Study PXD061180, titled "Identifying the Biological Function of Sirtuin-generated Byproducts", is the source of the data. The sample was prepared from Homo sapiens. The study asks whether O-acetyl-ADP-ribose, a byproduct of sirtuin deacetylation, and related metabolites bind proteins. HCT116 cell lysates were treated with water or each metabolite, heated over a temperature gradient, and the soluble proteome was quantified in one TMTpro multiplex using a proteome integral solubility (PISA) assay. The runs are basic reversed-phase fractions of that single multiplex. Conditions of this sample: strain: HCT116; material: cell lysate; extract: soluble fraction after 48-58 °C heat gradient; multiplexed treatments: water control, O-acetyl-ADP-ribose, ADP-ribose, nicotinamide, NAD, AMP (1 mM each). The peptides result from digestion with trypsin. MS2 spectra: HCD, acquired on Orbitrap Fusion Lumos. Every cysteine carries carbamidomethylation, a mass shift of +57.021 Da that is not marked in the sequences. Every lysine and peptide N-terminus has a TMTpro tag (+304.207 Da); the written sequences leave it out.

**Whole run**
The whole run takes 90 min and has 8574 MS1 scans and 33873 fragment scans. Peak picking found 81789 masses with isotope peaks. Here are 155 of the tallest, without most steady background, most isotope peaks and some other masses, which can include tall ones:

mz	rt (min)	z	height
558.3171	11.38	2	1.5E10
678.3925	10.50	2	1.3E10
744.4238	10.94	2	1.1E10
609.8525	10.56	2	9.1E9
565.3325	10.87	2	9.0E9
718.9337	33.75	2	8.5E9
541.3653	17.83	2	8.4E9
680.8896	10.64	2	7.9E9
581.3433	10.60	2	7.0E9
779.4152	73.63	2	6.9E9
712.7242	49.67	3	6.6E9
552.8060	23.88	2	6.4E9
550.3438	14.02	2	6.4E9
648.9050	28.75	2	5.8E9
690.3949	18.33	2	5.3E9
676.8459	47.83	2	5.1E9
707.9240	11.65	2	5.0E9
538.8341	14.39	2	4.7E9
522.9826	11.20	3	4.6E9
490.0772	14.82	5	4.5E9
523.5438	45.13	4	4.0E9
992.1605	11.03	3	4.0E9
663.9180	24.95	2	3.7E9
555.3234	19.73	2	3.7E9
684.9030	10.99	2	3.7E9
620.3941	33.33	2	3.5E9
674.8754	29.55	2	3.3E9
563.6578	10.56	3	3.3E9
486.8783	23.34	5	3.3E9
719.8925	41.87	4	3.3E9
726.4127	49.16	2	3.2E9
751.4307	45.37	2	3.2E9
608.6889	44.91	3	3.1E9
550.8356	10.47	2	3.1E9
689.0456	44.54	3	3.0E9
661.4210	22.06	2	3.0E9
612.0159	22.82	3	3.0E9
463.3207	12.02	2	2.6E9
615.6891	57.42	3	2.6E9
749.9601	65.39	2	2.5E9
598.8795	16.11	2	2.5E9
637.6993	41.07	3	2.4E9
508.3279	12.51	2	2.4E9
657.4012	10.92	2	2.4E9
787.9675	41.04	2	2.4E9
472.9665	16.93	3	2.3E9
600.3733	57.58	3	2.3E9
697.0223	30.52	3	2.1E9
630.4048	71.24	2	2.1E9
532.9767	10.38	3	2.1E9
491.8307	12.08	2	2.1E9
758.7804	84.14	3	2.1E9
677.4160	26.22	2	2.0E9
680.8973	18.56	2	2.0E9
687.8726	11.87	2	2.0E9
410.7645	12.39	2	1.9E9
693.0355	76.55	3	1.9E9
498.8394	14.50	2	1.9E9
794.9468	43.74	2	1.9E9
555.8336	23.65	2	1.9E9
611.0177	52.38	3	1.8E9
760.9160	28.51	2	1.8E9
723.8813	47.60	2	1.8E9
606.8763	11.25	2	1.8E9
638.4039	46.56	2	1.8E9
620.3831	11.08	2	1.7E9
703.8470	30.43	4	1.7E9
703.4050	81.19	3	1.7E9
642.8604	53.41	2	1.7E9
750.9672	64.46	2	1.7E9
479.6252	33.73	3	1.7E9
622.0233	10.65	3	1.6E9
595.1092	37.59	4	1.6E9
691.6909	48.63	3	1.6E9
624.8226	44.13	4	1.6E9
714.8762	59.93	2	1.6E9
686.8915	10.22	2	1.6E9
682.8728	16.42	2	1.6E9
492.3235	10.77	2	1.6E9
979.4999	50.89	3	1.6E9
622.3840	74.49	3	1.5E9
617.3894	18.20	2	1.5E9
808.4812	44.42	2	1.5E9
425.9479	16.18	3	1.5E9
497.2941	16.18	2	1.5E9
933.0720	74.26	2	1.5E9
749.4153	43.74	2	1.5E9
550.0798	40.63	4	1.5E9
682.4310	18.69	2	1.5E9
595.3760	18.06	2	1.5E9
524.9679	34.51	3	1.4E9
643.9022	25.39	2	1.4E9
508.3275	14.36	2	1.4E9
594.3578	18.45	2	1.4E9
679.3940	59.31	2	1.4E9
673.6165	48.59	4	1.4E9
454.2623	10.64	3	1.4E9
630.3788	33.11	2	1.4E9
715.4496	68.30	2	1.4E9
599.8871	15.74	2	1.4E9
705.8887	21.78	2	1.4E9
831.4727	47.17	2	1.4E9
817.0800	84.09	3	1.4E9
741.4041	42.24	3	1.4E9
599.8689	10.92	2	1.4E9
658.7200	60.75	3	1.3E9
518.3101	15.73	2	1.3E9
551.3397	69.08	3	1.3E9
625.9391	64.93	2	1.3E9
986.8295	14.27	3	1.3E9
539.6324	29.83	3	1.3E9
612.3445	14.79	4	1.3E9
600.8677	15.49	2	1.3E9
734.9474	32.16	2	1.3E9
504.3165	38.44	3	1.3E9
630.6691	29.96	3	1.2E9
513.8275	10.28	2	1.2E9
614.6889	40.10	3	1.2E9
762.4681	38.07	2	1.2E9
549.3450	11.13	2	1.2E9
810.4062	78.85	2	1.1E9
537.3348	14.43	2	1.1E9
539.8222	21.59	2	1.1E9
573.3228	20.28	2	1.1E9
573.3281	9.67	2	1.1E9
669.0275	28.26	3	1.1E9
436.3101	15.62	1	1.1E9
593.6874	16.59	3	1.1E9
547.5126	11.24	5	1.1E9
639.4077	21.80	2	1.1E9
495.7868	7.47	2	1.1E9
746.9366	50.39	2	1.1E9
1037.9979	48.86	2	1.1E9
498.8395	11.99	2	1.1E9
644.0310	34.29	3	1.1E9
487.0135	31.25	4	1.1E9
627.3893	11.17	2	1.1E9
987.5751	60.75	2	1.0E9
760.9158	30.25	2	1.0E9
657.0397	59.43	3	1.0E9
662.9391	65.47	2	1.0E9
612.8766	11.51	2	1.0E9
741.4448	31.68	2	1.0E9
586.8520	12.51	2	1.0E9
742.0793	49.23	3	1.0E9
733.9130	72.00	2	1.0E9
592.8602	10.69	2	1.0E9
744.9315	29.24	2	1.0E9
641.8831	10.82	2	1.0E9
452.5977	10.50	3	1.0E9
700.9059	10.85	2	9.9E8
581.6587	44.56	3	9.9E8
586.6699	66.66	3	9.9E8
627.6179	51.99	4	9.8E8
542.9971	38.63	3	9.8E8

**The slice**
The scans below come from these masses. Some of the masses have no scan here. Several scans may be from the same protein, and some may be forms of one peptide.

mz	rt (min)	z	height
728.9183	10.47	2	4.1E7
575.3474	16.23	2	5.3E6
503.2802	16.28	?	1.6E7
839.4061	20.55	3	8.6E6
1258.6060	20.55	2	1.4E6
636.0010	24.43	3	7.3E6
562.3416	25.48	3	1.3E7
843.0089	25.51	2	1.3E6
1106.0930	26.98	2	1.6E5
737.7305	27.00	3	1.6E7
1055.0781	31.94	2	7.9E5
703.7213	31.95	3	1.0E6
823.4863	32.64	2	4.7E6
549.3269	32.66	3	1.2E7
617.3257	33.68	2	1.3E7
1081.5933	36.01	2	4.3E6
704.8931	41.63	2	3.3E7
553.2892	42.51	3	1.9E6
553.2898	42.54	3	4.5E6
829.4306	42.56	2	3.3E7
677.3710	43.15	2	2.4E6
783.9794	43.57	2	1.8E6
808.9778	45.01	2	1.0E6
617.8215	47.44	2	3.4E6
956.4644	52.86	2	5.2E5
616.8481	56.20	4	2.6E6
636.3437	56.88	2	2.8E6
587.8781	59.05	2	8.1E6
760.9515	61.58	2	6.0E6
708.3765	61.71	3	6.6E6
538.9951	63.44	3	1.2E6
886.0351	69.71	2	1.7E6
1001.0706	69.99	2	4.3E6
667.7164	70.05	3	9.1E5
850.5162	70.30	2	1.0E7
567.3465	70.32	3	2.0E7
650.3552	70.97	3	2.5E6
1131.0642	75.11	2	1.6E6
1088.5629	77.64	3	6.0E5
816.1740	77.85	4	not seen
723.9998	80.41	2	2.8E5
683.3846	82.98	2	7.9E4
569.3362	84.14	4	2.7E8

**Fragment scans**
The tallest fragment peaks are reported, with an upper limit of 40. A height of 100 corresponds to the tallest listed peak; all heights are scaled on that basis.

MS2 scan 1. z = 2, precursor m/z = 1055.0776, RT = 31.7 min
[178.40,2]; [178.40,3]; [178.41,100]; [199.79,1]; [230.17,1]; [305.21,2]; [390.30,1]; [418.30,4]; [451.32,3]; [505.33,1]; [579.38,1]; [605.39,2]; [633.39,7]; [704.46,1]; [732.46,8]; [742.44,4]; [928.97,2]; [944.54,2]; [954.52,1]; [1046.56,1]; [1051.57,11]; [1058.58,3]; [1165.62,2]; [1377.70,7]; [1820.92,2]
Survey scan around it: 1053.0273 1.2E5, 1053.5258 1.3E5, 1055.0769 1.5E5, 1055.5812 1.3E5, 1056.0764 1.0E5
Suggested sequence: LSQVPDNPPDYQK - 99%
Source protein: Lanosterol synthase (LSS, P48449)
Annotated peaks:
| m/z | ion |
|---|---|
| 1051.57 | y6 |
| 732.46 | b4 |
| 1377.70 | y9 |
| 633.39 | b3 |
| 418.30 | b1 |
| 742.44 | y3 |
| 1058.58 | b7 |
| 451.32 | y1 |
| 944.54 | b6 |
| 305.21 | cleaved tag |
| 1165.62 | y7 |
| 605.39 | a3 |
| 579.38 | y2 |
| 954.52 | y5 |
| 390.30 | a1 |
| 1046.56 | precursor-NH3(2+) |
| 704.46 | a4 |
| 505.33 | b2 |

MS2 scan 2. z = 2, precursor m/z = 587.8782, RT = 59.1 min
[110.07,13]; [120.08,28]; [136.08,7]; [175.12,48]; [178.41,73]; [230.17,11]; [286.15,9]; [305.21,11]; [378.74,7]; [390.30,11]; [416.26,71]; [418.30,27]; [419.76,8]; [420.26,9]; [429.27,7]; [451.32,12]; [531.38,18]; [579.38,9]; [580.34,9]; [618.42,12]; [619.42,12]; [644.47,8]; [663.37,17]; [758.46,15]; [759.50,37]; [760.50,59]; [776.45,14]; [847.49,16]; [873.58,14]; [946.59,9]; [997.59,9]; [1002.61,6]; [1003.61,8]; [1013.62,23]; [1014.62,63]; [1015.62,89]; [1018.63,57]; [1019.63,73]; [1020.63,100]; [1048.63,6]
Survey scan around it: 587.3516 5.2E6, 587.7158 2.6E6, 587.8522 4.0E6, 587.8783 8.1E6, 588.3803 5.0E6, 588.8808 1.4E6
Suggested sequence: ILLDLQR - 90%
Source protein: Inositol hexakisphosphate and diphosphoinositol-pentakisphosphate kinase 1 (PPIP5K1, Q6PFW1)
Annotated peaks:
| m/z | ion |
|---|---|
| 416.26 | y3 |
| 175.12 | y1 |
| 759.50 | b4 |
| 418.30 | b1 |
| 531.38 | b2 |
| 305.21 | cleaved tag |
| 390.30 | a1 |
| 286.15 | y2-NH3 |
| 644.47 | b3 |

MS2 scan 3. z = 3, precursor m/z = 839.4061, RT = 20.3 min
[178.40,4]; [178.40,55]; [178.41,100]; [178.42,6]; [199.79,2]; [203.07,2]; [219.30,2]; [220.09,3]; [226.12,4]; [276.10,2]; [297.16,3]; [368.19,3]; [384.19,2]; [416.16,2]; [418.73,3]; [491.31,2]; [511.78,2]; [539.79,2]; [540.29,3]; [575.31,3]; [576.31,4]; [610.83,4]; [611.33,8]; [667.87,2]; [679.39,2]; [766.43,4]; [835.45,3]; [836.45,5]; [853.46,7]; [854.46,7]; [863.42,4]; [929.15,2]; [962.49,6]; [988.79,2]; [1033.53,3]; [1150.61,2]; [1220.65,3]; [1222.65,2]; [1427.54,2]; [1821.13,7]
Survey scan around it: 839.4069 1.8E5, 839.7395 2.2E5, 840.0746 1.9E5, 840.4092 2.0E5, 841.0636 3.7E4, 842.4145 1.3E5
Suggested sequence: SVSTSSPAGAAIASTSGASNNSSSN - 90%
Source protein: Isoform 3 of Serine/threonine-protein kinase tousled-like 2 (TLK2, Q86UE8-3) (or a close relative)
Annotated peaks:
| m/z | ion |
|---|---|
| 854.46 | b6+i |
| 853.46 | b6 |
| 766.43 | b5 |
| 835.45 | b6-H2O |
| 1220.65 | b11 |
| 220.09 | y2 |
| 679.39 | b4 |
| 203.07 | y2-NH3 |
| 491.31 | b2 |

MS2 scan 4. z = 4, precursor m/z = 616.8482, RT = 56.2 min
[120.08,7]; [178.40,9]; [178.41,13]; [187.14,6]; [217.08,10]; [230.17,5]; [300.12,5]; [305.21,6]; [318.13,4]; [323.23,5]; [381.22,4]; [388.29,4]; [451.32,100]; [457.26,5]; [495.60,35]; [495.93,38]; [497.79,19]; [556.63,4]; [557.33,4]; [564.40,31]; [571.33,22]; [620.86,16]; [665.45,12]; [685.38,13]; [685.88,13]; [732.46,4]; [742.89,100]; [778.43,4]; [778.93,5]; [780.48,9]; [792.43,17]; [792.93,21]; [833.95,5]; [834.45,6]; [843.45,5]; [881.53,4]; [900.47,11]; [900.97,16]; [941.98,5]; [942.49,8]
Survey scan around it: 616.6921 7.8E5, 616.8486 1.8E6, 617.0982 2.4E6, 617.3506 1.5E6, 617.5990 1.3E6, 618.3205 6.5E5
Suggested sequence: LRPGEHFVEDVTDTLK - 99%
Source protein: Arf-GAP with Rho-GAP domain, ANK repeat and PH domain-containing protein 3 (ARAP3, Q8WWN8)
Annotated peaks:
| m/z | ion |
|---|---|
| 742.89 | b10(2+) |
| 451.32 | y1 |
| 495.93 | b10(3+)+i |
| 495.60 | b10(3+) |
| 564.40 | y2 |
| 571.33 | b7(2+) |
| 792.93 | b11(2+)+i |
| 497.79 | b6(2+) |
| 792.43 | b11(2+) |
| 620.86 | b8(2+) |
| 900.97 | b13(2+)+i |
| 685.88 | b9(2+)+i |
| 685.38 | b9(2+) |
| 665.45 | y3 |
| 900.47 | b13(2+) |
| 217.08 | internal TD |
| 780.48 | y4 |
| 942.49 | b14-NH3(2+) |
| 120.08 | immonium F |
| 305.21 | cleaved tag |
| 834.45 | b12-H2O(2+)+i |
| 457.26 | b9(3+) |
| 300.12 | internal TDT-H2O |
| 941.98 | b14-H2O(2+) |
| 833.95 | b12-H2O(2+) |
| 881.53 | y5 |
| 381.22 | b7(3+) |
| 318.13 | internal TDT |

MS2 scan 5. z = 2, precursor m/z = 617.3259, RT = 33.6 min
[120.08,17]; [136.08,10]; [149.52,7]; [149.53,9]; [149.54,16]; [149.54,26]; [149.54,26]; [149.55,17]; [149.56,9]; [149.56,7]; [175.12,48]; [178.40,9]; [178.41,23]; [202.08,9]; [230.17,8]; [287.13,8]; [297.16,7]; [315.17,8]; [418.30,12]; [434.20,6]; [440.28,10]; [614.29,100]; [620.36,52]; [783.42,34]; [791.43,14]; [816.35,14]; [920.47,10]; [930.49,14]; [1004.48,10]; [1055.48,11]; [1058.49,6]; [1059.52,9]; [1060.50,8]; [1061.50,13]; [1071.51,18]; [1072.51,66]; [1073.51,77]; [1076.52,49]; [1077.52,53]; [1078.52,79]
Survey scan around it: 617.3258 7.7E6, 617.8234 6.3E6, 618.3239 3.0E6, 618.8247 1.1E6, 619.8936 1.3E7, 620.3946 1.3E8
Suggested sequence: ISDYFER - 99%
Source protein: Isoform 3 of Serine/threonine-protein kinase tousled-like 2 (TLK2, Q86UE8-3)
Annotated peaks:
| m/z | ion |
|---|---|
| 614.29 | y4 |
| 620.36 | b3 |
| 175.12 | y1 |
| 783.42 | b4 |
| 120.08 | immonium F |
| 816.35 | y6 |
| 930.49 | b5 |
| 418.30 | b1 |
| 136.08 | immonium Y |
| 1059.52 | b6 |
| 287.13 | y2-NH3 |
| 434.20 | y3-NH3 |

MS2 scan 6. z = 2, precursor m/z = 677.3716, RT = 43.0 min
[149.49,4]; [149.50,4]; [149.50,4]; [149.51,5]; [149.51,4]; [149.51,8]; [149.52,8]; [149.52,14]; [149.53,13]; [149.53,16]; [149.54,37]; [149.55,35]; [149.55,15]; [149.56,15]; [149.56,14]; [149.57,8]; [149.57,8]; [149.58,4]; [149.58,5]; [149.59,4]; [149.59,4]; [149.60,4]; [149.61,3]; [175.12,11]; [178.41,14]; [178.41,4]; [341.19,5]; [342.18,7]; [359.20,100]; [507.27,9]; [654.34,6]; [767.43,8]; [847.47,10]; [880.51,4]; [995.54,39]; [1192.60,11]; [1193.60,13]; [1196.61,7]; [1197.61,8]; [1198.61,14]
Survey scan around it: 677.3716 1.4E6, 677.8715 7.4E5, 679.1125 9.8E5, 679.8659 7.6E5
Suggested sequence: SDFLLDPSR - 99%
Source protein: GRB2-associated and regulator of MAPK protein 1 (GAREM1, Q9H706)
Annotated peaks:
| m/z | ion |
|---|---|
| 359.20 | y3 |
| 995.54 | b6 |
| 175.12 | y1 |
| 847.47 | y7 |
| 507.27 | b2 |
| 767.43 | b4 |
| 342.18 | y3-NH3 |
| 654.34 | b3 |
| 341.19 | y3-H2O |
| 880.51 | b5 |

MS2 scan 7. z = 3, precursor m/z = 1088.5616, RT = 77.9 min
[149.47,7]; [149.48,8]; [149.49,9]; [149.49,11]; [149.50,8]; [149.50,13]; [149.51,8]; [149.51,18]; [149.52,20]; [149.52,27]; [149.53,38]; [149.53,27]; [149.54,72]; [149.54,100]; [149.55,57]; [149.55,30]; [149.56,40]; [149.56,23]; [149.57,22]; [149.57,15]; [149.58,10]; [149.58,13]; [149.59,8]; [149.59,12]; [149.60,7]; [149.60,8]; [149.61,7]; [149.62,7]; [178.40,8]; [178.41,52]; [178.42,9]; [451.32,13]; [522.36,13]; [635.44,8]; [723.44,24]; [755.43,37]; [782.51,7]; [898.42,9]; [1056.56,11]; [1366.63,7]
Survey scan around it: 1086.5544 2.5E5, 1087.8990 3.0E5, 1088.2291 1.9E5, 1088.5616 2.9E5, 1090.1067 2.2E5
Suggested sequence: DISEDQSSAEQTQALASQASQFLAK at M+2 - 25%; alternatively DISEDQSSAEQTQ[Deamidated]ALASQASQFLAK at M+1 - 10%; alternatively DISEDQSSAEQ[Deamidated]TQALASQASQFLAK at M+1 - 10%; alternatively DISEDQSSAEQTQALASQASQ[Deamidated]FLAK at M+1 - 5%
Either deamidation, or the instrument picked a heavier isotope.
Source protein: Microtubule organization protein AKNA (AKNA, Q7Z591), if the peptide is right
Annotated peaks (best match):
| m/z | ion |
|---|---|
| 451.32 | y1 |
| 522.36 | y2 |
| 635.44 | y3 |
| 1366.63 | b10 |
| 782.51 | y4 |

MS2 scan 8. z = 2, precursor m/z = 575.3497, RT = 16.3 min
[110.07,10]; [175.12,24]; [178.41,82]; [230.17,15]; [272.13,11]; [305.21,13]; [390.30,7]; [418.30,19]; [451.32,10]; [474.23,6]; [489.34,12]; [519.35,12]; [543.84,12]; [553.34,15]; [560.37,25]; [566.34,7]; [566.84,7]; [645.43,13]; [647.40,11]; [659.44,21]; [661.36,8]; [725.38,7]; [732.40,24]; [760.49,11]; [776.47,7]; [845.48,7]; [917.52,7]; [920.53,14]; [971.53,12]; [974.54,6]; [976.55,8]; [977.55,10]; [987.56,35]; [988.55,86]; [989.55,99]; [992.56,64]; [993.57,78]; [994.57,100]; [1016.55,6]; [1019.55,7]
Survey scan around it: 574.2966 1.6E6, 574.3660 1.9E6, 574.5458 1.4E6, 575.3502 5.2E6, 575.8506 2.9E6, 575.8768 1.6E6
Suggested sequence: LAAVTTNR - 99%
Source protein: NADPH--cytochrome P450 reductase (POR, P16435)
Annotated peaks:
| m/z | ion |
|---|---|
| 560.37 | b3 |
| 175.12 | y1 |
| 732.40 | y7 |
| 659.44 | b4 |
| 418.30 | b1 |
| 305.21 | cleaved tag |
| 489.34 | b2 |
| 760.49 | b5 |
| 272.13 | y2-NH3 |
| 661.36 | y6 |
| 390.30 | a1 |
| 566.34 | precursor-H2O(2+) |
| 566.84 | precursor-NH3(2+) |
| 474.23 | y4-NH3 |

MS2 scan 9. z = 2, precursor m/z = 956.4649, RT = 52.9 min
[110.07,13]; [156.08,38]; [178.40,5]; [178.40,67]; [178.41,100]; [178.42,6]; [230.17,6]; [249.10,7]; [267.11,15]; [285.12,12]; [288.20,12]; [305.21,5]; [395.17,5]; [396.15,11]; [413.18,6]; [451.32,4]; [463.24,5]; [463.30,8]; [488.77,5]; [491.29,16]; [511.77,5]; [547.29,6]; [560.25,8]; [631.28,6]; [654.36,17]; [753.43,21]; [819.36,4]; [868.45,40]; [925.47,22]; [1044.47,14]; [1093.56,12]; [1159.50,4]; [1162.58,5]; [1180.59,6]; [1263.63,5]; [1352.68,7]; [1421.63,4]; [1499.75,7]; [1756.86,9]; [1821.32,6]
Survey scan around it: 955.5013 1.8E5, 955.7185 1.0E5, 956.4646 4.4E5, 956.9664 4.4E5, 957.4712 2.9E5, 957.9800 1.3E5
Suggested sequence: WYVDGPASTAFQEH - 99%
Source protein: Lanosterol synthase (LSS, P48449)
Annotated peaks:
| m/z | ion |
|---|---|
| 868.45 | b4 |
| 156.08 | y1 |
| 925.47 | b5 |
| 753.43 | b3 |
| 654.36 | b2 |
| 491.29 | b1 |
| 267.11 | y2-H2O |
| 1044.47 | y10 |
| 110.07 | immonium H |
| 285.12 | y2 |
| 1093.56 | b7 |
| 396.15 | y3-NH3 |
| 1756.86 | b13 |
| 463.30 | a1 |
| 560.25 | y4 |
| 1499.75 | b11 |
| 1352.68 | b10 |
| 413.18 | y3 |
| 631.28 | y5 |
| 1180.59 | b8 |
| 305.21 | cleaved tag |
| 1263.63 | b9-H2O |
| 395.17 | y3-H2O |
| 1162.58 | b8-H2O |
| 819.36 | y7 |
| 1159.50 | y11 |
| 1421.63 | y13 |

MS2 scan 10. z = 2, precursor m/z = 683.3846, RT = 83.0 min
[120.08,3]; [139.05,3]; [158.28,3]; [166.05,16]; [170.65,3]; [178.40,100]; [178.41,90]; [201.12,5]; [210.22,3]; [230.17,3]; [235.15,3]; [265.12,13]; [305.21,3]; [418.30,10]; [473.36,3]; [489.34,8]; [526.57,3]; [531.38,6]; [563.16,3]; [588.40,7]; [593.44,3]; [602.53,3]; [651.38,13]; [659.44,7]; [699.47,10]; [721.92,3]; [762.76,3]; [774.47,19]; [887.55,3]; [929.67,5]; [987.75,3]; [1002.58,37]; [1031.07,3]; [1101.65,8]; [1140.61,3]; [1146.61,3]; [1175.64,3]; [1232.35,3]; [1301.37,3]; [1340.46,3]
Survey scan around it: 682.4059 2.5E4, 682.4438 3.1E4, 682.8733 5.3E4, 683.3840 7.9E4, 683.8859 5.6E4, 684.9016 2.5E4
Suggested sequence: ILGADLDVVM[Oxidation] - 99%
Source protein: NADPH--cytochrome P450 reductase (POR, P16435)
Annotated peaks:
| m/z | ion |
|---|---|
| 1002.58 | b7 |
| 774.47 | b5 |
| 166.05 | y1 |
| 265.12 | y2 |
| 418.30 | b1 |
| 1101.65 | b8 |
| 659.44 | b4 |
| 588.40 | b3 |
| 531.38 | b2 |
| 201.12 | y2-CH4SO |
| 305.21 | cleaved tag |
| 887.55 | b6 |

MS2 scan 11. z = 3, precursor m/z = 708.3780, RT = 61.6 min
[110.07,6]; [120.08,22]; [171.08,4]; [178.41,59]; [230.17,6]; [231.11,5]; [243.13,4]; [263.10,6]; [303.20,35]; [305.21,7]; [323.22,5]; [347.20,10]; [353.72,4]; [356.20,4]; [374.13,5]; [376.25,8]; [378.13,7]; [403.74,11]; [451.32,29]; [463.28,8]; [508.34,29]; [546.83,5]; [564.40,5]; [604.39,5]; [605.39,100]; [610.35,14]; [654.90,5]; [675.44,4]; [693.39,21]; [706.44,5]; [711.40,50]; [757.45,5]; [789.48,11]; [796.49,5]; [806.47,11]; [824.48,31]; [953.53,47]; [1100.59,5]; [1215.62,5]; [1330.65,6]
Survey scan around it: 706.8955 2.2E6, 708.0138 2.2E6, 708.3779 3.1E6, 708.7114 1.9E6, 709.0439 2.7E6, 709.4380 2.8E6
Suggested sequence: ASFTIEFDDSTPGK - 99%
Source protein: Centrosomal protein of 170 kDa (CEP170, Q5SW79)
Annotated peaks:
| m/z | ion |
|---|---|
| 605.39 | y3 |
| 711.40 | b4 |
| 953.53 | b6 |
| 303.20 | y3(2+) |
| 824.48 | b5 |
| 508.34 | y2 |
| 451.32 | y1 |
| 120.08 | immonium F |
| 693.39 | b4-H2O |
| 610.35 | b3 |
| 806.47 | b5-H2O |
| 376.25 | b1 |
| 463.28 | b2 |
| 378.13 | internal FDD |
| 305.21 | cleaved tag |
| 263.10 | internal FD |
| 1330.65 | b9 |
| 1215.62 | b8 |
| 706.44 | y4 |
| 1100.59 | b7 |
| 796.49 | a5 |
| 243.13 | internal IE |
| 353.72 | y4(2+) |

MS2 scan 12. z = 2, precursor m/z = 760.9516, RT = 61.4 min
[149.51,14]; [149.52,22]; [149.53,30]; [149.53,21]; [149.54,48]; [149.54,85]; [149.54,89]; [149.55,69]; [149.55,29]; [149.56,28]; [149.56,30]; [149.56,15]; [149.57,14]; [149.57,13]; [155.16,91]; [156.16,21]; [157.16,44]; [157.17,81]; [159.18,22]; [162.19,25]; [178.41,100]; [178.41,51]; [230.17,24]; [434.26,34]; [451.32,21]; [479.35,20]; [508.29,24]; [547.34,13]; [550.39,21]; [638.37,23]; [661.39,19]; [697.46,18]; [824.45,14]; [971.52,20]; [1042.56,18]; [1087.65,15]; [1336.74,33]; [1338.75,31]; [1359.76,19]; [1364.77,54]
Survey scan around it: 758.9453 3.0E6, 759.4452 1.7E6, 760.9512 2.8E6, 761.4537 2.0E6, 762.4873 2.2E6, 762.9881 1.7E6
Suggested sequence: TIFEGFAK - 60%
Source protein: Centrosomal protein of 104 kDa (CEP104, O60308), if the peptide is right
Annotated peaks:
| m/z | ion |
|---|---|
| 451.32 | y1 |

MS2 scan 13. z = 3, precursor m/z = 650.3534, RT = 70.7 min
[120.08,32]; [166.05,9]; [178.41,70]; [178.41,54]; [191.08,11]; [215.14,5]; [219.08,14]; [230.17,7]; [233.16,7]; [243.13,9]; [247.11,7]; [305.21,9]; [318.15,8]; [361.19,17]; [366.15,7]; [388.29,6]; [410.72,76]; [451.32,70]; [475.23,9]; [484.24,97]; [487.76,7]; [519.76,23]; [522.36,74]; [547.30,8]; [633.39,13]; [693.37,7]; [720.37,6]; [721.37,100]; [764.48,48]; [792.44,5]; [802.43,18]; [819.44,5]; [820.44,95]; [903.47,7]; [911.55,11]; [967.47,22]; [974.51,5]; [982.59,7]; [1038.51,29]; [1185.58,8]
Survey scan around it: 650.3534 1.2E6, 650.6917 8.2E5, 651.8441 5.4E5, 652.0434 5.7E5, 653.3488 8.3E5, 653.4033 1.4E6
Suggested sequence: DTEAVM[Oxidation]AFLEAK - 99%
Source protein: Centrosomal protein of 170 kDa (CEP170, Q5SW79)
Annotated peaks:
| m/z | ion |
|---|---|
| 721.37 | b4 |
| 820.44 | b5 |
| 522.36 | y2 |
| 451.32 | y1 |
| 764.48 | y4 |
| 120.08 | immonium F |
| 1038.51 | b7 |
| 967.47 | b6 |
| 802.43 | b5-H2O |
| 219.08 | internal M[Oxidation]A |
| 633.39 | y3-H2O |
| 911.55 | y5 |
| 191.08 | internal M[Oxidation]A-CO |
| 305.21 | cleaved tag |
| 243.13 | internal LE |
| 318.15 | internal AVM[Oxidation] |
| 1185.58 | b8 |
| 693.37 | a4 |
| 903.47 | b6-CH4SO |
| 982.59 | y6 |
| 366.15 | internal M[Oxidation]AF |
| 247.11 | internal VM[Oxidation] |
| 215.14 | internal LE-CO |
| 792.44 | a5 |
| 974.51 | b7-CH4SO |

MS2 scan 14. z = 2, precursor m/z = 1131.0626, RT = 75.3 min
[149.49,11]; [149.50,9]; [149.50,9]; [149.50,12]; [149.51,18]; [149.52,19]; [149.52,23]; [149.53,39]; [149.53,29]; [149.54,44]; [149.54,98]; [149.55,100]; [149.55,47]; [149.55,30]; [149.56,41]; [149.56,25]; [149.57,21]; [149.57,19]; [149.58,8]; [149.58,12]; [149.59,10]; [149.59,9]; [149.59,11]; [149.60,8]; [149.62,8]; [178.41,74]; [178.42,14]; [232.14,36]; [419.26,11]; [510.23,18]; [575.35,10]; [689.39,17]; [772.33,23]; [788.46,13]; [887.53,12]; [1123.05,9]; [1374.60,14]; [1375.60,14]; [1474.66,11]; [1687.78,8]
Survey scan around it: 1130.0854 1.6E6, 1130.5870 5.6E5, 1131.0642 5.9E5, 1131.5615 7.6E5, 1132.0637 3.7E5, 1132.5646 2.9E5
Suggested sequence: NGVNVVSGPVFDFDYDGR - 90%
Source protein: Ectonucleotide pyrophosphatase/phosphodiesterase family member 1 (ENPP1, P22413)
Annotated peaks:
| m/z | ion |
|---|---|
| 232.14 | y2 |
| 772.33 | y6 |
| 510.23 | y4 |
| 689.39 | b4 |
| 1375.60 | y12+i |
| 1374.60 | y12 |
| 788.46 | b5 |
| 887.53 | b6 |
| 419.26 | b1 |
| 575.35 | b3 |

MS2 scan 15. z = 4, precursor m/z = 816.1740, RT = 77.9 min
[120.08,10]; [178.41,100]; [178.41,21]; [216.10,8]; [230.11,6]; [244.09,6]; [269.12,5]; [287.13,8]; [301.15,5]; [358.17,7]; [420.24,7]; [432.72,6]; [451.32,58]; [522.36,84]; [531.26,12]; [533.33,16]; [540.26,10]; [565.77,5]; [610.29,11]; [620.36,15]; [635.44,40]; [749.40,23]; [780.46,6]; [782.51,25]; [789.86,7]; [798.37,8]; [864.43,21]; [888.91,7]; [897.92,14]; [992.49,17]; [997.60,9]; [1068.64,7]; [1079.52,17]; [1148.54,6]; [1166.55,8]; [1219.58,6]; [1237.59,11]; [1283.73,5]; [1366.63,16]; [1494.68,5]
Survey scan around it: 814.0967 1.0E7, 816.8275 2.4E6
Suggested sequence: DISEDQSSAEQTQALASQASQFLAK - 99%
Source protein: Microtubule organization protein AKNA (AKNA, Q7Z591)
Annotated peaks:
| m/z | ion |
|---|---|
| 522.36 | y2 |
| 451.32 | y1 |
| 635.44 | y3 |
| 782.51 | y4 |
| 749.40 | b4 |
| 864.43 | b5 |
| 1079.52 | b7 |
| 992.49 | b6 |
| 1366.63 | b10 |
| 533.33 | b2 |
| 620.36 | b3 |
| 1237.59 | b9 |
| 120.08 | immonium F |
| 997.60 | y6 |
| 216.10 | internal QS |
| 1166.55 | b8 |
| 287.13 | internal ASQ |
| 1068.64 | y7 |
| 358.17 | internal QTQ |
| 420.24 | b1 |
| 1148.54 | b8-H2O |
| 1219.58 | b9-H2O |
| 230.11 | internal QT |
| 244.09 | internal DQ |
| 1494.68 | b11 |
| 1283.73 | y9 |
| 301.15 | internal TQA |
| 269.12 | internal ASQ-H2O |

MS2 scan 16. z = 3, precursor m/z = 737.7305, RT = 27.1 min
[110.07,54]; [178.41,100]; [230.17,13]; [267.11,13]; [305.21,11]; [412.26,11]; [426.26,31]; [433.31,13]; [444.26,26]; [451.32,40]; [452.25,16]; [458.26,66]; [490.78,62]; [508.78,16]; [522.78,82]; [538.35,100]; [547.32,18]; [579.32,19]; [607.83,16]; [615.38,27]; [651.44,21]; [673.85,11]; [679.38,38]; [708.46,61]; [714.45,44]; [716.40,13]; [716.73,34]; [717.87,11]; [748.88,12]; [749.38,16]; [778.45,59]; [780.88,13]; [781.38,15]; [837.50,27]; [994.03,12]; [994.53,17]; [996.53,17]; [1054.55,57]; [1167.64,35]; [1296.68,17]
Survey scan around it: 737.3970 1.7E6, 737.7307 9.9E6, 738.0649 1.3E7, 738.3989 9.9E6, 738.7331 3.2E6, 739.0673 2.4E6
Suggested sequence: M[Oxidation]VQVHELGCEGISK - 99%
Source protein: Protein transport protein Sec23A (SEC23A, Q15436)
Annotated peaks:
| m/z | ion |
|---|---|
| 538.35 | y2 |
| 522.78 | b6(2+) |
| 458.26 | b5(2+) |
| 708.46 | y4 |
| 778.45 | b4 |
| 1054.55 | y7 |
| 110.07 | immonium H |
| 714.45 | b4-CH4SO |
| 451.32 | y1 |
| 679.38 | b3 |
| 1167.64 | y8 |
| 837.50 | y5 |
| 615.38 | b3-CH4SO |
| 651.44 | y3 |
| 579.32 | b7(2+) |
| 1296.68 | y9 |
| 452.25 | b1 |
| 607.83 | b8(2+) |
| 781.38 | b11(2+)+i |
| 716.40 | precursor-CH4SO(3+) |
| 780.88 | b11(2+) |
| 267.11 | internal HE |
| 433.31 | y1-H2O |
| 305.21 | cleaved tag |

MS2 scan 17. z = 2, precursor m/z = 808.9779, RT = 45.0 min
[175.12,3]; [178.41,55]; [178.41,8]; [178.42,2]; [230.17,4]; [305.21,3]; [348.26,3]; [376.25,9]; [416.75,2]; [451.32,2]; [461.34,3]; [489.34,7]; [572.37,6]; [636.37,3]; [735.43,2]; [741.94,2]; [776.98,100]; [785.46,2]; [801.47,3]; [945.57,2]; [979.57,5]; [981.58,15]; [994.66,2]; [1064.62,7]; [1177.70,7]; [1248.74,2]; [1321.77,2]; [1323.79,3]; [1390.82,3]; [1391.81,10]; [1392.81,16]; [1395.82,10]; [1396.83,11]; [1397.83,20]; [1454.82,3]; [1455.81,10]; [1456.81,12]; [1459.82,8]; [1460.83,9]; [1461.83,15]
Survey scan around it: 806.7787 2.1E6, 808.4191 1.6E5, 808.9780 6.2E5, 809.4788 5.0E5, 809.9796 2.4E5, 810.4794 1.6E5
Suggested sequence: ALM[Oxidation]PVLLQGQAR - 90%
Source protein: Phosphatidylserine lipase ABHD16A (ABHD16A, O95870)
Annotated peaks:
| m/z | ion |
|---|---|
| 776.98 | precursor-CH4SO(2+) |
| 981.58 | y9 |
| 376.25 | b1 |
| 1177.70 | y11-CH4SO |
| 1064.62 | y10-CH4SO |
| 489.34 | b2 |
| 572.37 | b3-CH4SO |
| 636.37 | b3 |
| 348.26 | a1 |
| 175.12 | y1 |
| 305.21 | cleaved tag |
| 461.34 | a2 |
| 785.46 | y7 |
| 945.57 | b6 |
| 994.66 | b7-CH4SO |

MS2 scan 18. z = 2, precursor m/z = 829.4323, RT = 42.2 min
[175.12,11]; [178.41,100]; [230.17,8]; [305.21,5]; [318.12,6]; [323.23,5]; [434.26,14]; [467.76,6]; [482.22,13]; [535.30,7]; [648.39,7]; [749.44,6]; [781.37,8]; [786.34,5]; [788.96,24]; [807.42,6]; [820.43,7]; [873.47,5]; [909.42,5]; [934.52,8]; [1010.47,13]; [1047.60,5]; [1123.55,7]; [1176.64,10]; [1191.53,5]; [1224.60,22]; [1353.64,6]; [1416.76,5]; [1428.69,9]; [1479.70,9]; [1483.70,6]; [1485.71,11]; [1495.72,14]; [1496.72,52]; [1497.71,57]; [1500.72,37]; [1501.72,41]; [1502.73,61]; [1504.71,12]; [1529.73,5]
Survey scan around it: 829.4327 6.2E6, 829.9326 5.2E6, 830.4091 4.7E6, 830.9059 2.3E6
Suggested sequence: ETLTQGLEFCR - 99%
Source protein: Lanosterol synthase (LSS, P48449)
Annotated peaks:
| m/z | ion |
|---|---|
| 1224.60 | y10 |
| 434.26 | b1 |
| 1010.47 | y8 |
| 482.22 | y3 |
| 175.12 | y1 |
| 1176.64 | b8 |
| 934.52 | b6 |
| 781.37 | y6 |
| 648.39 | b3 |
| 820.43 | precursor-H2O(2+) |
| 535.30 | b2 |
| 1123.55 | y9 |
| 749.44 | b4 |
| 318.12 | y2-NH3 |
| 909.42 | y7 |
| 1047.60 | b7 |
| 305.21 | cleaved tag |

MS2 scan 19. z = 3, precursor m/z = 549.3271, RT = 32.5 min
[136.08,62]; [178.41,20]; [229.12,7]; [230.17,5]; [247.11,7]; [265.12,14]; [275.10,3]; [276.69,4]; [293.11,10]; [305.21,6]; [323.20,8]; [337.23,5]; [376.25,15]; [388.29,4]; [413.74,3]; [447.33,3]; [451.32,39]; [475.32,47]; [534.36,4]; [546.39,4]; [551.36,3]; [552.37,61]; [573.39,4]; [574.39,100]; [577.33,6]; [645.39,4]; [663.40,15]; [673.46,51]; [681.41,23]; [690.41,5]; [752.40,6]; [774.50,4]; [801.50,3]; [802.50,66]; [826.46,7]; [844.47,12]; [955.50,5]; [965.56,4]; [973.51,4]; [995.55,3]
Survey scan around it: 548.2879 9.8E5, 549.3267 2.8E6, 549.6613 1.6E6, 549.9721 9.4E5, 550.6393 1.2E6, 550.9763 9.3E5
Suggested sequence: AVVVEYETK - 99%
Source protein: NADPH--cytochrome P450 reductase (POR, P16435)
Annotated peaks:
| m/z | ion |
|---|---|
| 574.39 | b3 |
| 802.50 | b5 |
| 136.08 | immonium Y |
| 552.37 | y2 |
| 673.46 | b4 |
| 475.32 | b2 |
| 451.32 | y1 |
| 681.41 | y3 |
| 376.25 | b1 |
| 663.40 | y3-H2O |
| 265.12 | internal EY-CO |
| 844.47 | y4 |
| 293.11 | internal EY |
| 229.12 | internal VE |
| 826.46 | y4-H2O |
| 577.33 | y7-H2O(2+) |
| 305.21 | cleaved tag |
| 955.50 | y5-H2O |
| 973.51 | y5 |
| 774.50 | a5 |
| 276.69 | y2(2+) |
| 546.39 | a3 |
| 965.56 | b6 |
| 534.36 | y2-H2O |
| 275.10 | internal EY-H2O |
| 413.74 | y4-H2O(2+) |
| 447.33 | a2 |

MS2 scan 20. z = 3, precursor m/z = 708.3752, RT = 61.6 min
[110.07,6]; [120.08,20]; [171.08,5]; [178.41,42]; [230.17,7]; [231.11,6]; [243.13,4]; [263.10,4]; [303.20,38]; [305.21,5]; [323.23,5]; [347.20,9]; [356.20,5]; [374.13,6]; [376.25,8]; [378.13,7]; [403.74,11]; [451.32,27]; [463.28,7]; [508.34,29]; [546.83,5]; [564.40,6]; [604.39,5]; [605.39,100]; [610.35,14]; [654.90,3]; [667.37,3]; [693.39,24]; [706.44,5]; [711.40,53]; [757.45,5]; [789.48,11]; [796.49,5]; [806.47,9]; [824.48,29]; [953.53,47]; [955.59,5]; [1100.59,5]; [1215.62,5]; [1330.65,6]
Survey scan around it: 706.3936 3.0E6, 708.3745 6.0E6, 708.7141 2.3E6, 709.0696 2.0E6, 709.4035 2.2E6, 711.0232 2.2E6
Same precursor as scan 11 and at about the same time. Recurring here: that scan's b7, b8, b9, y1, y2, y3, y3(2+) and y4.
Suggested sequence: ASFTIEFDDSTPGK - 99%
Source protein: Centrosomal protein of 170 kDa (CEP170, Q5SW79)
Annotated peaks:
| m/z | ion |
|---|---|
| 605.39 | y3 |
| 711.40 | b4 |
| 953.53 | b6 |
| 303.20 | y3(2+) |
| 824.48 | b5 |
| 508.34 | y2 |
| 451.32 | y1 |
| 693.39 | b4-H2O |
| 120.08 | immonium F |
| 610.35 | b3 |
| 806.47 | b5-H2O |
| 376.25 | b1 |
| 378.13 | internal FDD |
| 463.28 | b2 |
| 1330.65 | b9 |
| 706.44 | y4 |
| 796.49 | a5 |
| 1100.59 | b7 |
| 1215.62 | b8 |
| 305.21 | cleaved tag |
| 263.10 | internal FD |
| 243.13 | internal IE |

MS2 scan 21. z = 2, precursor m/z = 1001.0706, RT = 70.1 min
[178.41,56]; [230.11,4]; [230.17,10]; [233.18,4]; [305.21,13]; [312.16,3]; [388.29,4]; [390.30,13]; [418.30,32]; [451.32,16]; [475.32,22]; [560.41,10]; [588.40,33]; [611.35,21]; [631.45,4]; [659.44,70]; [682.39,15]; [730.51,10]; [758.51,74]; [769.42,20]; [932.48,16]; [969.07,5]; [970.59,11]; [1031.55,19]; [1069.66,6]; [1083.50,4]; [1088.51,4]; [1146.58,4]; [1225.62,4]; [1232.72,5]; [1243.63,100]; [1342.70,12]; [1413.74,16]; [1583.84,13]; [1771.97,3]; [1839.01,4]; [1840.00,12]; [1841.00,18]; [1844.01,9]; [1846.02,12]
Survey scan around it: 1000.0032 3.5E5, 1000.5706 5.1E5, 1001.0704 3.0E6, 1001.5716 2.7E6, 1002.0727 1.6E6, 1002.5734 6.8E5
Suggested sequence: IGIAVPDVYSACK - 99%
Source protein: Lactoylglutathione lyase (GLO1, Q04760)
Annotated peaks:
| m/z | ion |
|---|---|
| 1243.63 | y8 |
| 758.51 | b5 |
| 659.44 | b4 |
| 588.40 | b3 |
| 418.30 | b1 |
| 475.32 | b2 |
| 611.35 | y2 |
| 769.42 | y4 |
| 1031.55 | y6 |
| 932.48 | y5 |
| 1413.74 | y10 |
| 451.32 | y1 |
| 682.39 | y3 |
| 305.21 | cleaved tag |
| 1583.84 | y12 |
| 390.30 | a1 |
| 1342.70 | y9 |
| 970.59 | b7 |
| 560.41 | a3 |
| 730.51 | a5 |
| 1069.66 | b8 |
| 1232.72 | b9 |
| 1146.58 | y7 |
| 1225.62 | y8-H2O |
| 631.45 | a4 |
| 312.16 | internal VPD |

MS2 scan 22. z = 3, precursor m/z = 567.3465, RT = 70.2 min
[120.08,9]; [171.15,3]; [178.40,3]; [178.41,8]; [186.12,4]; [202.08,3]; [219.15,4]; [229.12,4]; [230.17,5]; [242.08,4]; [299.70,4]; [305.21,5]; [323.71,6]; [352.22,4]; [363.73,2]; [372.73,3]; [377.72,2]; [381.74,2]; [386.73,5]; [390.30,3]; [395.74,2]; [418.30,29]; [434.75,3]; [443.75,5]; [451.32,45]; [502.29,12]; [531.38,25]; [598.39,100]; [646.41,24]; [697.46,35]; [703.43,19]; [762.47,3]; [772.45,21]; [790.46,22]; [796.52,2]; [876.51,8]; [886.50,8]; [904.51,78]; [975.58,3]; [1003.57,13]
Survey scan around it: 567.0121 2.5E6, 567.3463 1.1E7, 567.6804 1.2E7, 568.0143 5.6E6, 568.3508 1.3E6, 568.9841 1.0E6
Suggested sequence: LLDGSNVVFK - 99%
Source protein: Prefoldin subunit 6 (PFDN6, O15212)
Annotated peaks:
| m/z | ion |
|---|---|
| 598.39 | y2 |
| 904.51 | b6 |
| 451.32 | y1 |
| 697.46 | y3 |
| 418.30 | b1 |
| 531.38 | b2 |
| 646.41 | b3 |
| 790.46 | b5 |
| 772.45 | b5-H2O |
| 703.43 | b4 |
| 1003.57 | b7 |
| 120.08 | immonium F |
| 886.50 | b6-H2O |
| 876.51 | a6 |
| 305.21 | cleaved tag |
| 299.70 | y2(2+) |
| 229.12 | internal LD |
| 202.08 | internal SN |
| 975.58 | a7 |
| 390.30 | a1 |
| 762.47 | a5 |
| 796.52 | y4 |

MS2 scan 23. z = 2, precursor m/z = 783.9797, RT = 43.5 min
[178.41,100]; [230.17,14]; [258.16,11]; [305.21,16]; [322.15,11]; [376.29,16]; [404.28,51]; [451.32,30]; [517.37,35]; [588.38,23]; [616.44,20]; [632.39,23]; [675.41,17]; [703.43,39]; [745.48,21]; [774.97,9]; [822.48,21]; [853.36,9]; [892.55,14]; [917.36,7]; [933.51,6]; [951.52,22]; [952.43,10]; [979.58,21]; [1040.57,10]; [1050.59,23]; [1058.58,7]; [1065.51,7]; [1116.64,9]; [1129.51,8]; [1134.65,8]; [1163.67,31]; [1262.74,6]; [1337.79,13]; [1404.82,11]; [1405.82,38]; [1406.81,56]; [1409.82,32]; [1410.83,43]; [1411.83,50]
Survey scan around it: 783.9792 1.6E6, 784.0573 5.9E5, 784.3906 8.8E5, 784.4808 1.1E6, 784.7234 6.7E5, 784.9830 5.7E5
Suggested sequence: VLVEFSHK - 99%
Source protein: COMM domain-containing protein 10 (COMMD10, Q9Y6G5)
Annotated peaks:
| m/z | ion |
|---|---|
| 404.28 | b1 |
| 517.37 | b2 |
| 1163.67 | y7 |
| 451.32 | y1 |
| 588.38 | y2 |
| 1050.59 | y6 |
| 951.52 | y5 |
| 745.48 | b4 |
| 822.48 | y4 |
| 979.58 | b6 |
| 616.44 | b3 |
| 675.41 | y3 |
| 305.21 | cleaved tag |
| 376.29 | a1 |
| 892.55 | b5 |
| 1116.64 | b7 |
| 774.97 | precursor-H2O(2+) |
| 933.51 | y5-H2O |

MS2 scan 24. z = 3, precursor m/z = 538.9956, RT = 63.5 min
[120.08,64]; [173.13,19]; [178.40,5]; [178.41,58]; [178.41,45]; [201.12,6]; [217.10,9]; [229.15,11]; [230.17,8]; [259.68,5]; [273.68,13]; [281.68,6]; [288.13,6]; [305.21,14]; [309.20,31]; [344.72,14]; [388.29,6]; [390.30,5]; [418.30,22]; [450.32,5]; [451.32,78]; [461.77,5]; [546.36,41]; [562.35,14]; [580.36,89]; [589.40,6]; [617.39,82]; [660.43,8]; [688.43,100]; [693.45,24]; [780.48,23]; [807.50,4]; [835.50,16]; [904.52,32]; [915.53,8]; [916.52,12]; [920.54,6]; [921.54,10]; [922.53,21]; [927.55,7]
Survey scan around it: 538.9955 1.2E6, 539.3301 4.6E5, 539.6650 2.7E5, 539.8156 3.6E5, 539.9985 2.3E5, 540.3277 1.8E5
Suggested sequence: LQAAFSLEK - 99%
Source protein: COMM domain-containing protein 10 (COMMD10, Q9Y6G5)
Annotated peaks:
| m/z | ion |
|---|---|
| 688.43 | b4 |
| 580.36 | y2 |
| 617.39 | b3 |
| 451.32 | y1 |
| 120.08 | immonium F |
| 546.36 | b2 |
| 904.52 | b6-H2O |
| 693.45 | y3 |
| 780.48 | y4 |
| 418.30 | b1 |
| 922.53 | b6 |
| 173.13 | internal SL-CO |
| 835.50 | b5 |
| 562.35 | y2-H2O |
| 305.21 | cleaved tag |
| 660.43 | a4 |
| 927.55 | y5 |
| 589.40 | a3 |
| 201.12 | internal SL |
| 281.68 | y2-H2O(2+) |
| 390.30 | a1 |
| 807.50 | a5 |

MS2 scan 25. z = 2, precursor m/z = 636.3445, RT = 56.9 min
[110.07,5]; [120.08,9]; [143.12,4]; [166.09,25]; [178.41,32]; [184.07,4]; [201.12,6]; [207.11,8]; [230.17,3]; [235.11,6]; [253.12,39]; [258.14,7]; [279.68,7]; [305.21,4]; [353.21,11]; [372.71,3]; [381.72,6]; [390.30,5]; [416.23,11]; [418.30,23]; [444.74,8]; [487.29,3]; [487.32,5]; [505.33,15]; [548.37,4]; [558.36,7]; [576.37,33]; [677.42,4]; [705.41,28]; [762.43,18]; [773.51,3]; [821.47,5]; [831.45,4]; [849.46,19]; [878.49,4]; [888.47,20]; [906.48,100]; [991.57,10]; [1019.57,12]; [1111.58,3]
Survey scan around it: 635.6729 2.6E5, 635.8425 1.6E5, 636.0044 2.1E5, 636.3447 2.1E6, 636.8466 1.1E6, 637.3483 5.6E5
Suggested sequence: ISAEGSGLSF - 99%
Source protein: Protein LTO1 homolog (LTO1, Q8WV07)
Annotated peaks:
| m/z | ion |
|---|---|
| 906.48 | b7 |
| 253.12 | y2 |
| 576.37 | b3 |
| 705.41 | b4 |
| 166.09 | y1 |
| 418.30 | b1 |
| 888.47 | b7-H2O |
| 849.46 | b6 |
| 762.43 | b5 |
| 505.33 | b2 |
| 1019.57 | b8 |
| 991.57 | a8 |
| 120.08 | immonium F |
| 558.36 | b3-H2O |
| 258.14 | internal SGL |
| 201.12 | internal LS |
| 235.11 | y2-H2O |
| 390.30 | a1 |
| 821.47 | a6 |
| 487.32 | b2-H2O |
| 677.42 | a4 |
| 305.21 | cleaved tag |
| 878.49 | a7 |
| 831.45 | b6-H2O |
| 548.37 | a3 |

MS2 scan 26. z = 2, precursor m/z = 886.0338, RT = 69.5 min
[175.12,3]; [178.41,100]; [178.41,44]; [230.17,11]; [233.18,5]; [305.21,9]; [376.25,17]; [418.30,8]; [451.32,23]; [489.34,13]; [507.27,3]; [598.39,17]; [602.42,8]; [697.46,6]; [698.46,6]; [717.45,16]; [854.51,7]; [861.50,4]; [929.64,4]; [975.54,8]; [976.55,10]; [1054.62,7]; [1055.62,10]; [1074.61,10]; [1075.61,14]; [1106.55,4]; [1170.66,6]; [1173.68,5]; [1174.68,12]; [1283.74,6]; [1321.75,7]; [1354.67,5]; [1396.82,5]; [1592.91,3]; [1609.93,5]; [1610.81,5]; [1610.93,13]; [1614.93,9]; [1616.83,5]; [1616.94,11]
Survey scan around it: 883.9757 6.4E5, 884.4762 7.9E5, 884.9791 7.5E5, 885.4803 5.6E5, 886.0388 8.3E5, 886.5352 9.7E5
Against scan 22, this peptide measures about 71.04 Da heavier. Recurring here: scan 22's y1, y2 and y3. Shifted by that mass: scan 22's b1 to 489.34 (b2 here), b2 to 602.42 (b3 here), b3 to 717.45 (b4 here), b5 to 861.50 (b6 here), b6 to 975.54 (b7 here).
Suggested sequence: ALLDGSNVVFK - 99%
Source protein: Prefoldin subunit 6 (PFDN6, O15212)
Annotated peaks:
| m/z | ion |
|---|---|
| 451.32 | y1 |
| 598.39 | y2 |
| 376.25 | b1 |
| 717.45 | b4 |
| 489.34 | b2 |
| 1074.61 | b8 |
| 976.55 | b7+i |
| 305.21 | cleaved tag |
| 975.54 | b7 |
| 602.42 | b3 |
| 1054.62 | y7 |
| 697.46 | y3 |
| 1173.68 | b9 |
| 861.50 | b6 |

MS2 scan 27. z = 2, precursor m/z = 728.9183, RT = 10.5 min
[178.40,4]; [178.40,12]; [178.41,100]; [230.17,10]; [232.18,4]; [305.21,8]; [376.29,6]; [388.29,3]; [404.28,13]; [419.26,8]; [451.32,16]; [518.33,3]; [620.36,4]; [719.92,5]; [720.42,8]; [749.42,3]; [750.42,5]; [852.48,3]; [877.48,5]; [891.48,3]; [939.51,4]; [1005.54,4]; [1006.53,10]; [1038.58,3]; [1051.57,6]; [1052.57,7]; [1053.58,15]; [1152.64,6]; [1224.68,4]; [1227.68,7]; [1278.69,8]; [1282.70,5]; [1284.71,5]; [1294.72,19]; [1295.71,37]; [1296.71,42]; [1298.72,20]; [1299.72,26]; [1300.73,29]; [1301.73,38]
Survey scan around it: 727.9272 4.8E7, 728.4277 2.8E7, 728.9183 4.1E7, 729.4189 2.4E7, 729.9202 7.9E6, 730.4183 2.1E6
Suggested sequence: NVSGQTDK - 90%
Source protein: Centrosomal protein of 170 kDa (CEP170, Q5SW79)
Annotated peaks:
| m/z | ion |
|---|---|
| 451.32 | y1 |
| 305.21 | cleaved tag |
| 419.26 | b1 |
| 939.51 | y6 |
| 518.33 | b2 |
| 852.48 | y5 |
| 1038.58 | y7 |
| 891.48 | b6 |

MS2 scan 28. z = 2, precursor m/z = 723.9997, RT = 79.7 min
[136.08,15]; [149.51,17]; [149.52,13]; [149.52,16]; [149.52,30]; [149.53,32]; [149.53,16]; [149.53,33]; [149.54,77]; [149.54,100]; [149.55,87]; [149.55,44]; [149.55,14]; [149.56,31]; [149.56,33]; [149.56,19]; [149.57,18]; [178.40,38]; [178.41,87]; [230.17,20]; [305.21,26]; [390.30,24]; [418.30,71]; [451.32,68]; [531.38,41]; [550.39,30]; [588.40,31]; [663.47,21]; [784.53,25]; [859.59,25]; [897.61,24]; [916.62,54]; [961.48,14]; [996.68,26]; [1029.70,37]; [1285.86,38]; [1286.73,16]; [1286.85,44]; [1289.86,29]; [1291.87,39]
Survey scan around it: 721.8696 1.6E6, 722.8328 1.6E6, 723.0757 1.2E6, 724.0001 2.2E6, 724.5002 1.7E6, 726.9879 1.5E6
Suggested sequence: LLGPVLVK - 99%
Source protein: Prefoldin subunit 6 (PFDN6, O15212)
Annotated peaks:
| m/z | ion |
|---|---|
| 418.30 | b1 |
| 451.32 | y1 |
| 916.62 | y6 |
| 531.38 | b2 |
| 1029.70 | y7 |
| 588.40 | b3 |
| 550.39 | y2 |
| 305.21 | cleaved tag |
| 996.68 | b7 |
| 859.59 | y5 |
| 784.53 | b5 |
| 390.30 | a1 |
| 897.61 | b6 |
| 663.47 | y3 |

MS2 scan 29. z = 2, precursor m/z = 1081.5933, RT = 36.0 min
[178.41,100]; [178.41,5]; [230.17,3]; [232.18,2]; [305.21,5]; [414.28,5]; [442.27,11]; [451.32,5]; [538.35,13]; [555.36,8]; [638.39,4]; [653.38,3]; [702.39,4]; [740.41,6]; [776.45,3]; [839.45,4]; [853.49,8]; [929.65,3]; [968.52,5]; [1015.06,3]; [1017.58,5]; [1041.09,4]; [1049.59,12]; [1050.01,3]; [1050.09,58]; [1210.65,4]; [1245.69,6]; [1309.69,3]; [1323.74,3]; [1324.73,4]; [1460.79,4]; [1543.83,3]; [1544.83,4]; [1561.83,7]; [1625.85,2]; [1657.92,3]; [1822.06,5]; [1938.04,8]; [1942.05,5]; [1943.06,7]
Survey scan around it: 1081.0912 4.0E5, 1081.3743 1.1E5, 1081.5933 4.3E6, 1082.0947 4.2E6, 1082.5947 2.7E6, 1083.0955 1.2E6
Suggested sequence: HLM[Oxidation]HLELDISDSK - 99%
Source protein: NADPH--cytochrome P450 reductase (POR, P16435)
Annotated peaks:
| m/z | ion |
|---|---|
| 538.35 | y2 |
| 1049.59 | precursor-CH4SO(2+) |
| 442.27 | b1 |
| 555.36 | b2 |
| 853.49 | y5 |
| 740.41 | y4 |
| 1245.69 | b8-CH4SO |
| 1017.58 | b6-CH4SO |
| 968.52 | y6 |
| 451.32 | y1 |
| 305.21 | cleaved tag |
| 414.28 | a1 |
| 1210.65 | y8 |
| 702.39 | b3 |
| 1544.83 | y11-CH4SO+i |
| 1324.73 | y9+i |
| 1460.79 | y10 |
| 638.39 | b3-CH4SO |
| 839.45 | b4 |
| 1323.74 | y9 |
| 1309.69 | b8 |
| 1543.83 | y11-CH4SO |
| 653.38 | y3 |

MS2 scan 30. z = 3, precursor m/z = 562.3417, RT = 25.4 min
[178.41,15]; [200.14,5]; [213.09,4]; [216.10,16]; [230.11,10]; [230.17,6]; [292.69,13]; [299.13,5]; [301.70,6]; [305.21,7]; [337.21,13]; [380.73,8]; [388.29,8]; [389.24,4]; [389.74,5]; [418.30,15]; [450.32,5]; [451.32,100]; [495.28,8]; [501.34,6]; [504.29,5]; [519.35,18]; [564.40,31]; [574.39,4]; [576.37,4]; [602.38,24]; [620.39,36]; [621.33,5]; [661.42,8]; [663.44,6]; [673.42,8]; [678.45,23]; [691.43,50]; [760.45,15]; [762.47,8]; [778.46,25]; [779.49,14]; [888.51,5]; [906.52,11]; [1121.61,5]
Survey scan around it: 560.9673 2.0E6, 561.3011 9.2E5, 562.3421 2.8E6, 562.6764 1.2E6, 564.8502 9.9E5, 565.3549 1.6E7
Suggested sequence: LTTASQTNIK - 99%
Source protein: U3 small nucleolar RNA-associated protein NOL7 (NOL7, Q9UMY1)
Annotated peaks:
| m/z | ion |
|---|---|
| 451.32 | y1 |
| 691.43 | b4 |
| 620.39 | b3 |
| 564.40 | y2 |
| 778.46 | b5 |
| 602.38 | b3-H2O |
| 678.45 | y3 |
| 519.35 | b2 |
| 216.10 | internal SQ |
| 418.30 | b1 |
| 760.45 | b5-H2O |
| 779.49 | y4 |
| 906.52 | b6 |
| 230.11 | internal QT |
| 673.42 | b4-H2O |
| 762.47 | y4-NH3 |
| 661.42 | y3-NH3 |
| 305.21 | cleaved tag |
| 501.34 | b2-H2O |
| 663.44 | a4 |
| 888.51 | b6-H2O |
| 1121.61 | b8 |

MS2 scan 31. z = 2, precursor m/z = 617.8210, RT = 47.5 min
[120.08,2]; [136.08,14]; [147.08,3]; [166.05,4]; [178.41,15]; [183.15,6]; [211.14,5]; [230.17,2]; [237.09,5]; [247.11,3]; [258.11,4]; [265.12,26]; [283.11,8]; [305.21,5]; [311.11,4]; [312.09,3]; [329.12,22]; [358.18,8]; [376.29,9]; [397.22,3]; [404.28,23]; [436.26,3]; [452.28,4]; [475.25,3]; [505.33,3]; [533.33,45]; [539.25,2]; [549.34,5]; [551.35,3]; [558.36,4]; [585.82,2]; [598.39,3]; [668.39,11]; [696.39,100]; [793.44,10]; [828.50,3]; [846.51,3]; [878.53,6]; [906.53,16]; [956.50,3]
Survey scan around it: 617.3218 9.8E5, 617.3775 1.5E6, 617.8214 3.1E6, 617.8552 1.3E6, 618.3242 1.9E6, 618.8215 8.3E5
Suggested sequence: VEYPIM[Oxidation]Y - 98%
Source protein: Glutathione S-transferase 3, mitochondrial (MGST3, O14880)
Annotated peaks:
| m/z | ion |
|---|---|
| 696.39 | b3 |
| 533.33 | b2 |
| 265.12 | y2-CH4SO |
| 404.28 | b1 |
| 329.12 | y2 |
| 906.53 | b5 |
| 136.08 | immonium Y |
| 668.39 | a3 |
| 793.44 | b4 |
| 376.29 | a1 |
| 358.18 | internal PIM[Oxidation] |
| 878.53 | a5 |
| 183.15 | internal PI-CO |
| 211.14 | internal PI |
| 305.21 | cleaved tag |
| 311.11 | y2-H2O |
| 505.33 | a2 |
| 475.25 | y4-CH4SO |
| 539.25 | y4 |
| 585.82 | precursor-CH4SO(2+) |

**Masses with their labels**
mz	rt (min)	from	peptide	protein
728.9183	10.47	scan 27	NVSGQTDK	CEP170
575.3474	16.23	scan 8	LAAVTTNR	POR
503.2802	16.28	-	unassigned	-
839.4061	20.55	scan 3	SVSTSSPAGAAIASTSGASNNSSSN	TLK2 (or a close relative)
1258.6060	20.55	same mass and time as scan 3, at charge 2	SVSTSSPAGAAIASTSGASNNSSSN	TLK2 (or a close relative)
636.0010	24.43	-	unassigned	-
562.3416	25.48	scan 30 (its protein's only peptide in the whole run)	LTTASQTNIK	NOL7 (rests on one peptide)
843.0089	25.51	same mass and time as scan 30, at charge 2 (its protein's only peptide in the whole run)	LTTASQTNIK	NOL7 (rests on one peptide)
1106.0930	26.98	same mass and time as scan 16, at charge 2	M[Oxidation]VQVHELGCEGISK	SEC23A
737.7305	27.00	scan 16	M[Oxidation]VQVHELGCEGISK	SEC23A
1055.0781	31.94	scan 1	LSQVPDNPPDYQK	LSS
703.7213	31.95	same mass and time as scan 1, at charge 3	LSQVPDNPPDYQK	LSS
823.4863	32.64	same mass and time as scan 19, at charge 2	AVVVEYETK	POR
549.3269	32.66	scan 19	AVVVEYETK	POR
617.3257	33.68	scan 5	ISDYFER	TLK2
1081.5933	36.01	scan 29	HLM[Oxidation]HLELDISDSK	POR
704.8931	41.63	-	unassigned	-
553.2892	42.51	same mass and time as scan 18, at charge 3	ETLTQGLEFCR	LSS
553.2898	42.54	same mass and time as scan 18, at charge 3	ETLTQGLEFCR	LSS
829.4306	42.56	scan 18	ETLTQGLEFCR	LSS
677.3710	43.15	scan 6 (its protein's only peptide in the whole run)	SDFLLDPSR	GAREM1 (rests on one peptide)
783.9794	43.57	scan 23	VLVEFSHK	COMMD10
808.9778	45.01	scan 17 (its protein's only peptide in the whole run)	ALM[Oxidation]PVLLQGQAR	ABHD16A (rests on one peptide)
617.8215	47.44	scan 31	VEYPIM[Oxidation]Y	MGST3
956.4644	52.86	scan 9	WYVDGPASTAFQEH	LSS
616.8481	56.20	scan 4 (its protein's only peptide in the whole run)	LRPGEHFVEDVTDTLK	ARAP3 (rests on one peptide)
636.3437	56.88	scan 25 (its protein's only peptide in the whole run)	ISAEGSGLSF	LTO1 (rests on one peptide)
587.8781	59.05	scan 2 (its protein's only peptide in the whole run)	ILLDLQR	PPIP5K1 (rests on one peptide)
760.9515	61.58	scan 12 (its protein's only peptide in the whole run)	TIFEGFAK (uncertain)	CEP104, if the peptide is right (rests on one peptide)
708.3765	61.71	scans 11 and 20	ASFTIEFDDSTPGK	CEP170
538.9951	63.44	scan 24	LQAAFSLEK	COMMD10
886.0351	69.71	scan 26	ALLDGSNVVFK	PFDN6
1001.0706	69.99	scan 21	IGIAVPDVYSACK	GLO1
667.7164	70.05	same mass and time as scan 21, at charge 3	IGIAVPDVYSACK	GLO1
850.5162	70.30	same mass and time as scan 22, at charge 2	LLDGSNVVFK	PFDN6
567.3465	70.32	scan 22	LLDGSNVVFK	PFDN6
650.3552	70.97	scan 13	DTEAVM[Oxidation]AFLEAK	CEP170
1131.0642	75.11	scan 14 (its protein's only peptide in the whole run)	NGVNVVSGPVFDFDYDGR	ENPP1 (rests on one peptide)
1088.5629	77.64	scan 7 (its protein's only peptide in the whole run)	DISEDQSSAEQTQALASQASQFLAK at M+2 (only a guess)	AKNA, if the peptide is right (rests on one peptide)
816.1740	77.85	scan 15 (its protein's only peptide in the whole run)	DISEDQSSAEQTQALASQASQFLAK	AKNA (rests on one peptide)
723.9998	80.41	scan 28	LLGPVLVK	PFDN6
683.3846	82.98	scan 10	ILGADLDVVM[Oxidation]	POR
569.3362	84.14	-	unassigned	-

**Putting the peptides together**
- Scans 1, 9 and 18: 3 peptides of Lanosterol synthase (LSS, P48449). These scans cover residues 348-361, 420-432 and 558-568 of its 732 residues.
- Scans 3 and 5: 2 peptides of Isoform 3 of Serine/threonine-protein kinase tousled-like 2 (TLK2, Q86UE8-3). These scans cover residues 84-90 and 694-718 of its 718 residues. 1 of the peptides could also come from a close relative.
- Scans 8, 10, 19 and 29: 4 peptides of NADPH--cytochrome P450 reductase (POR, P16435). These scans cover residues 283-290, 299-311, 337-346 and 473-481 of its 677 residues.
- Scans 11, 13, 20 and 27: 3 peptides of Centrosomal protein of 170 kDa (CEP170, Q5SW79). These scans cover residues 278-291, 768-775 and 896-907 of its 1584 residues.
- Scans 22, 26 and 28: 3 peptides of Prefoldin subunit 6 (PFDN6, O15212). These scans cover residues 48-66 of its 129 residues.
- Scans 23 and 24: 2 peptides of COMM domain-containing protein 10 (COMMD10, Q9Y6G5). These scans cover residues 57-65 and 175-182 of its 202 residues.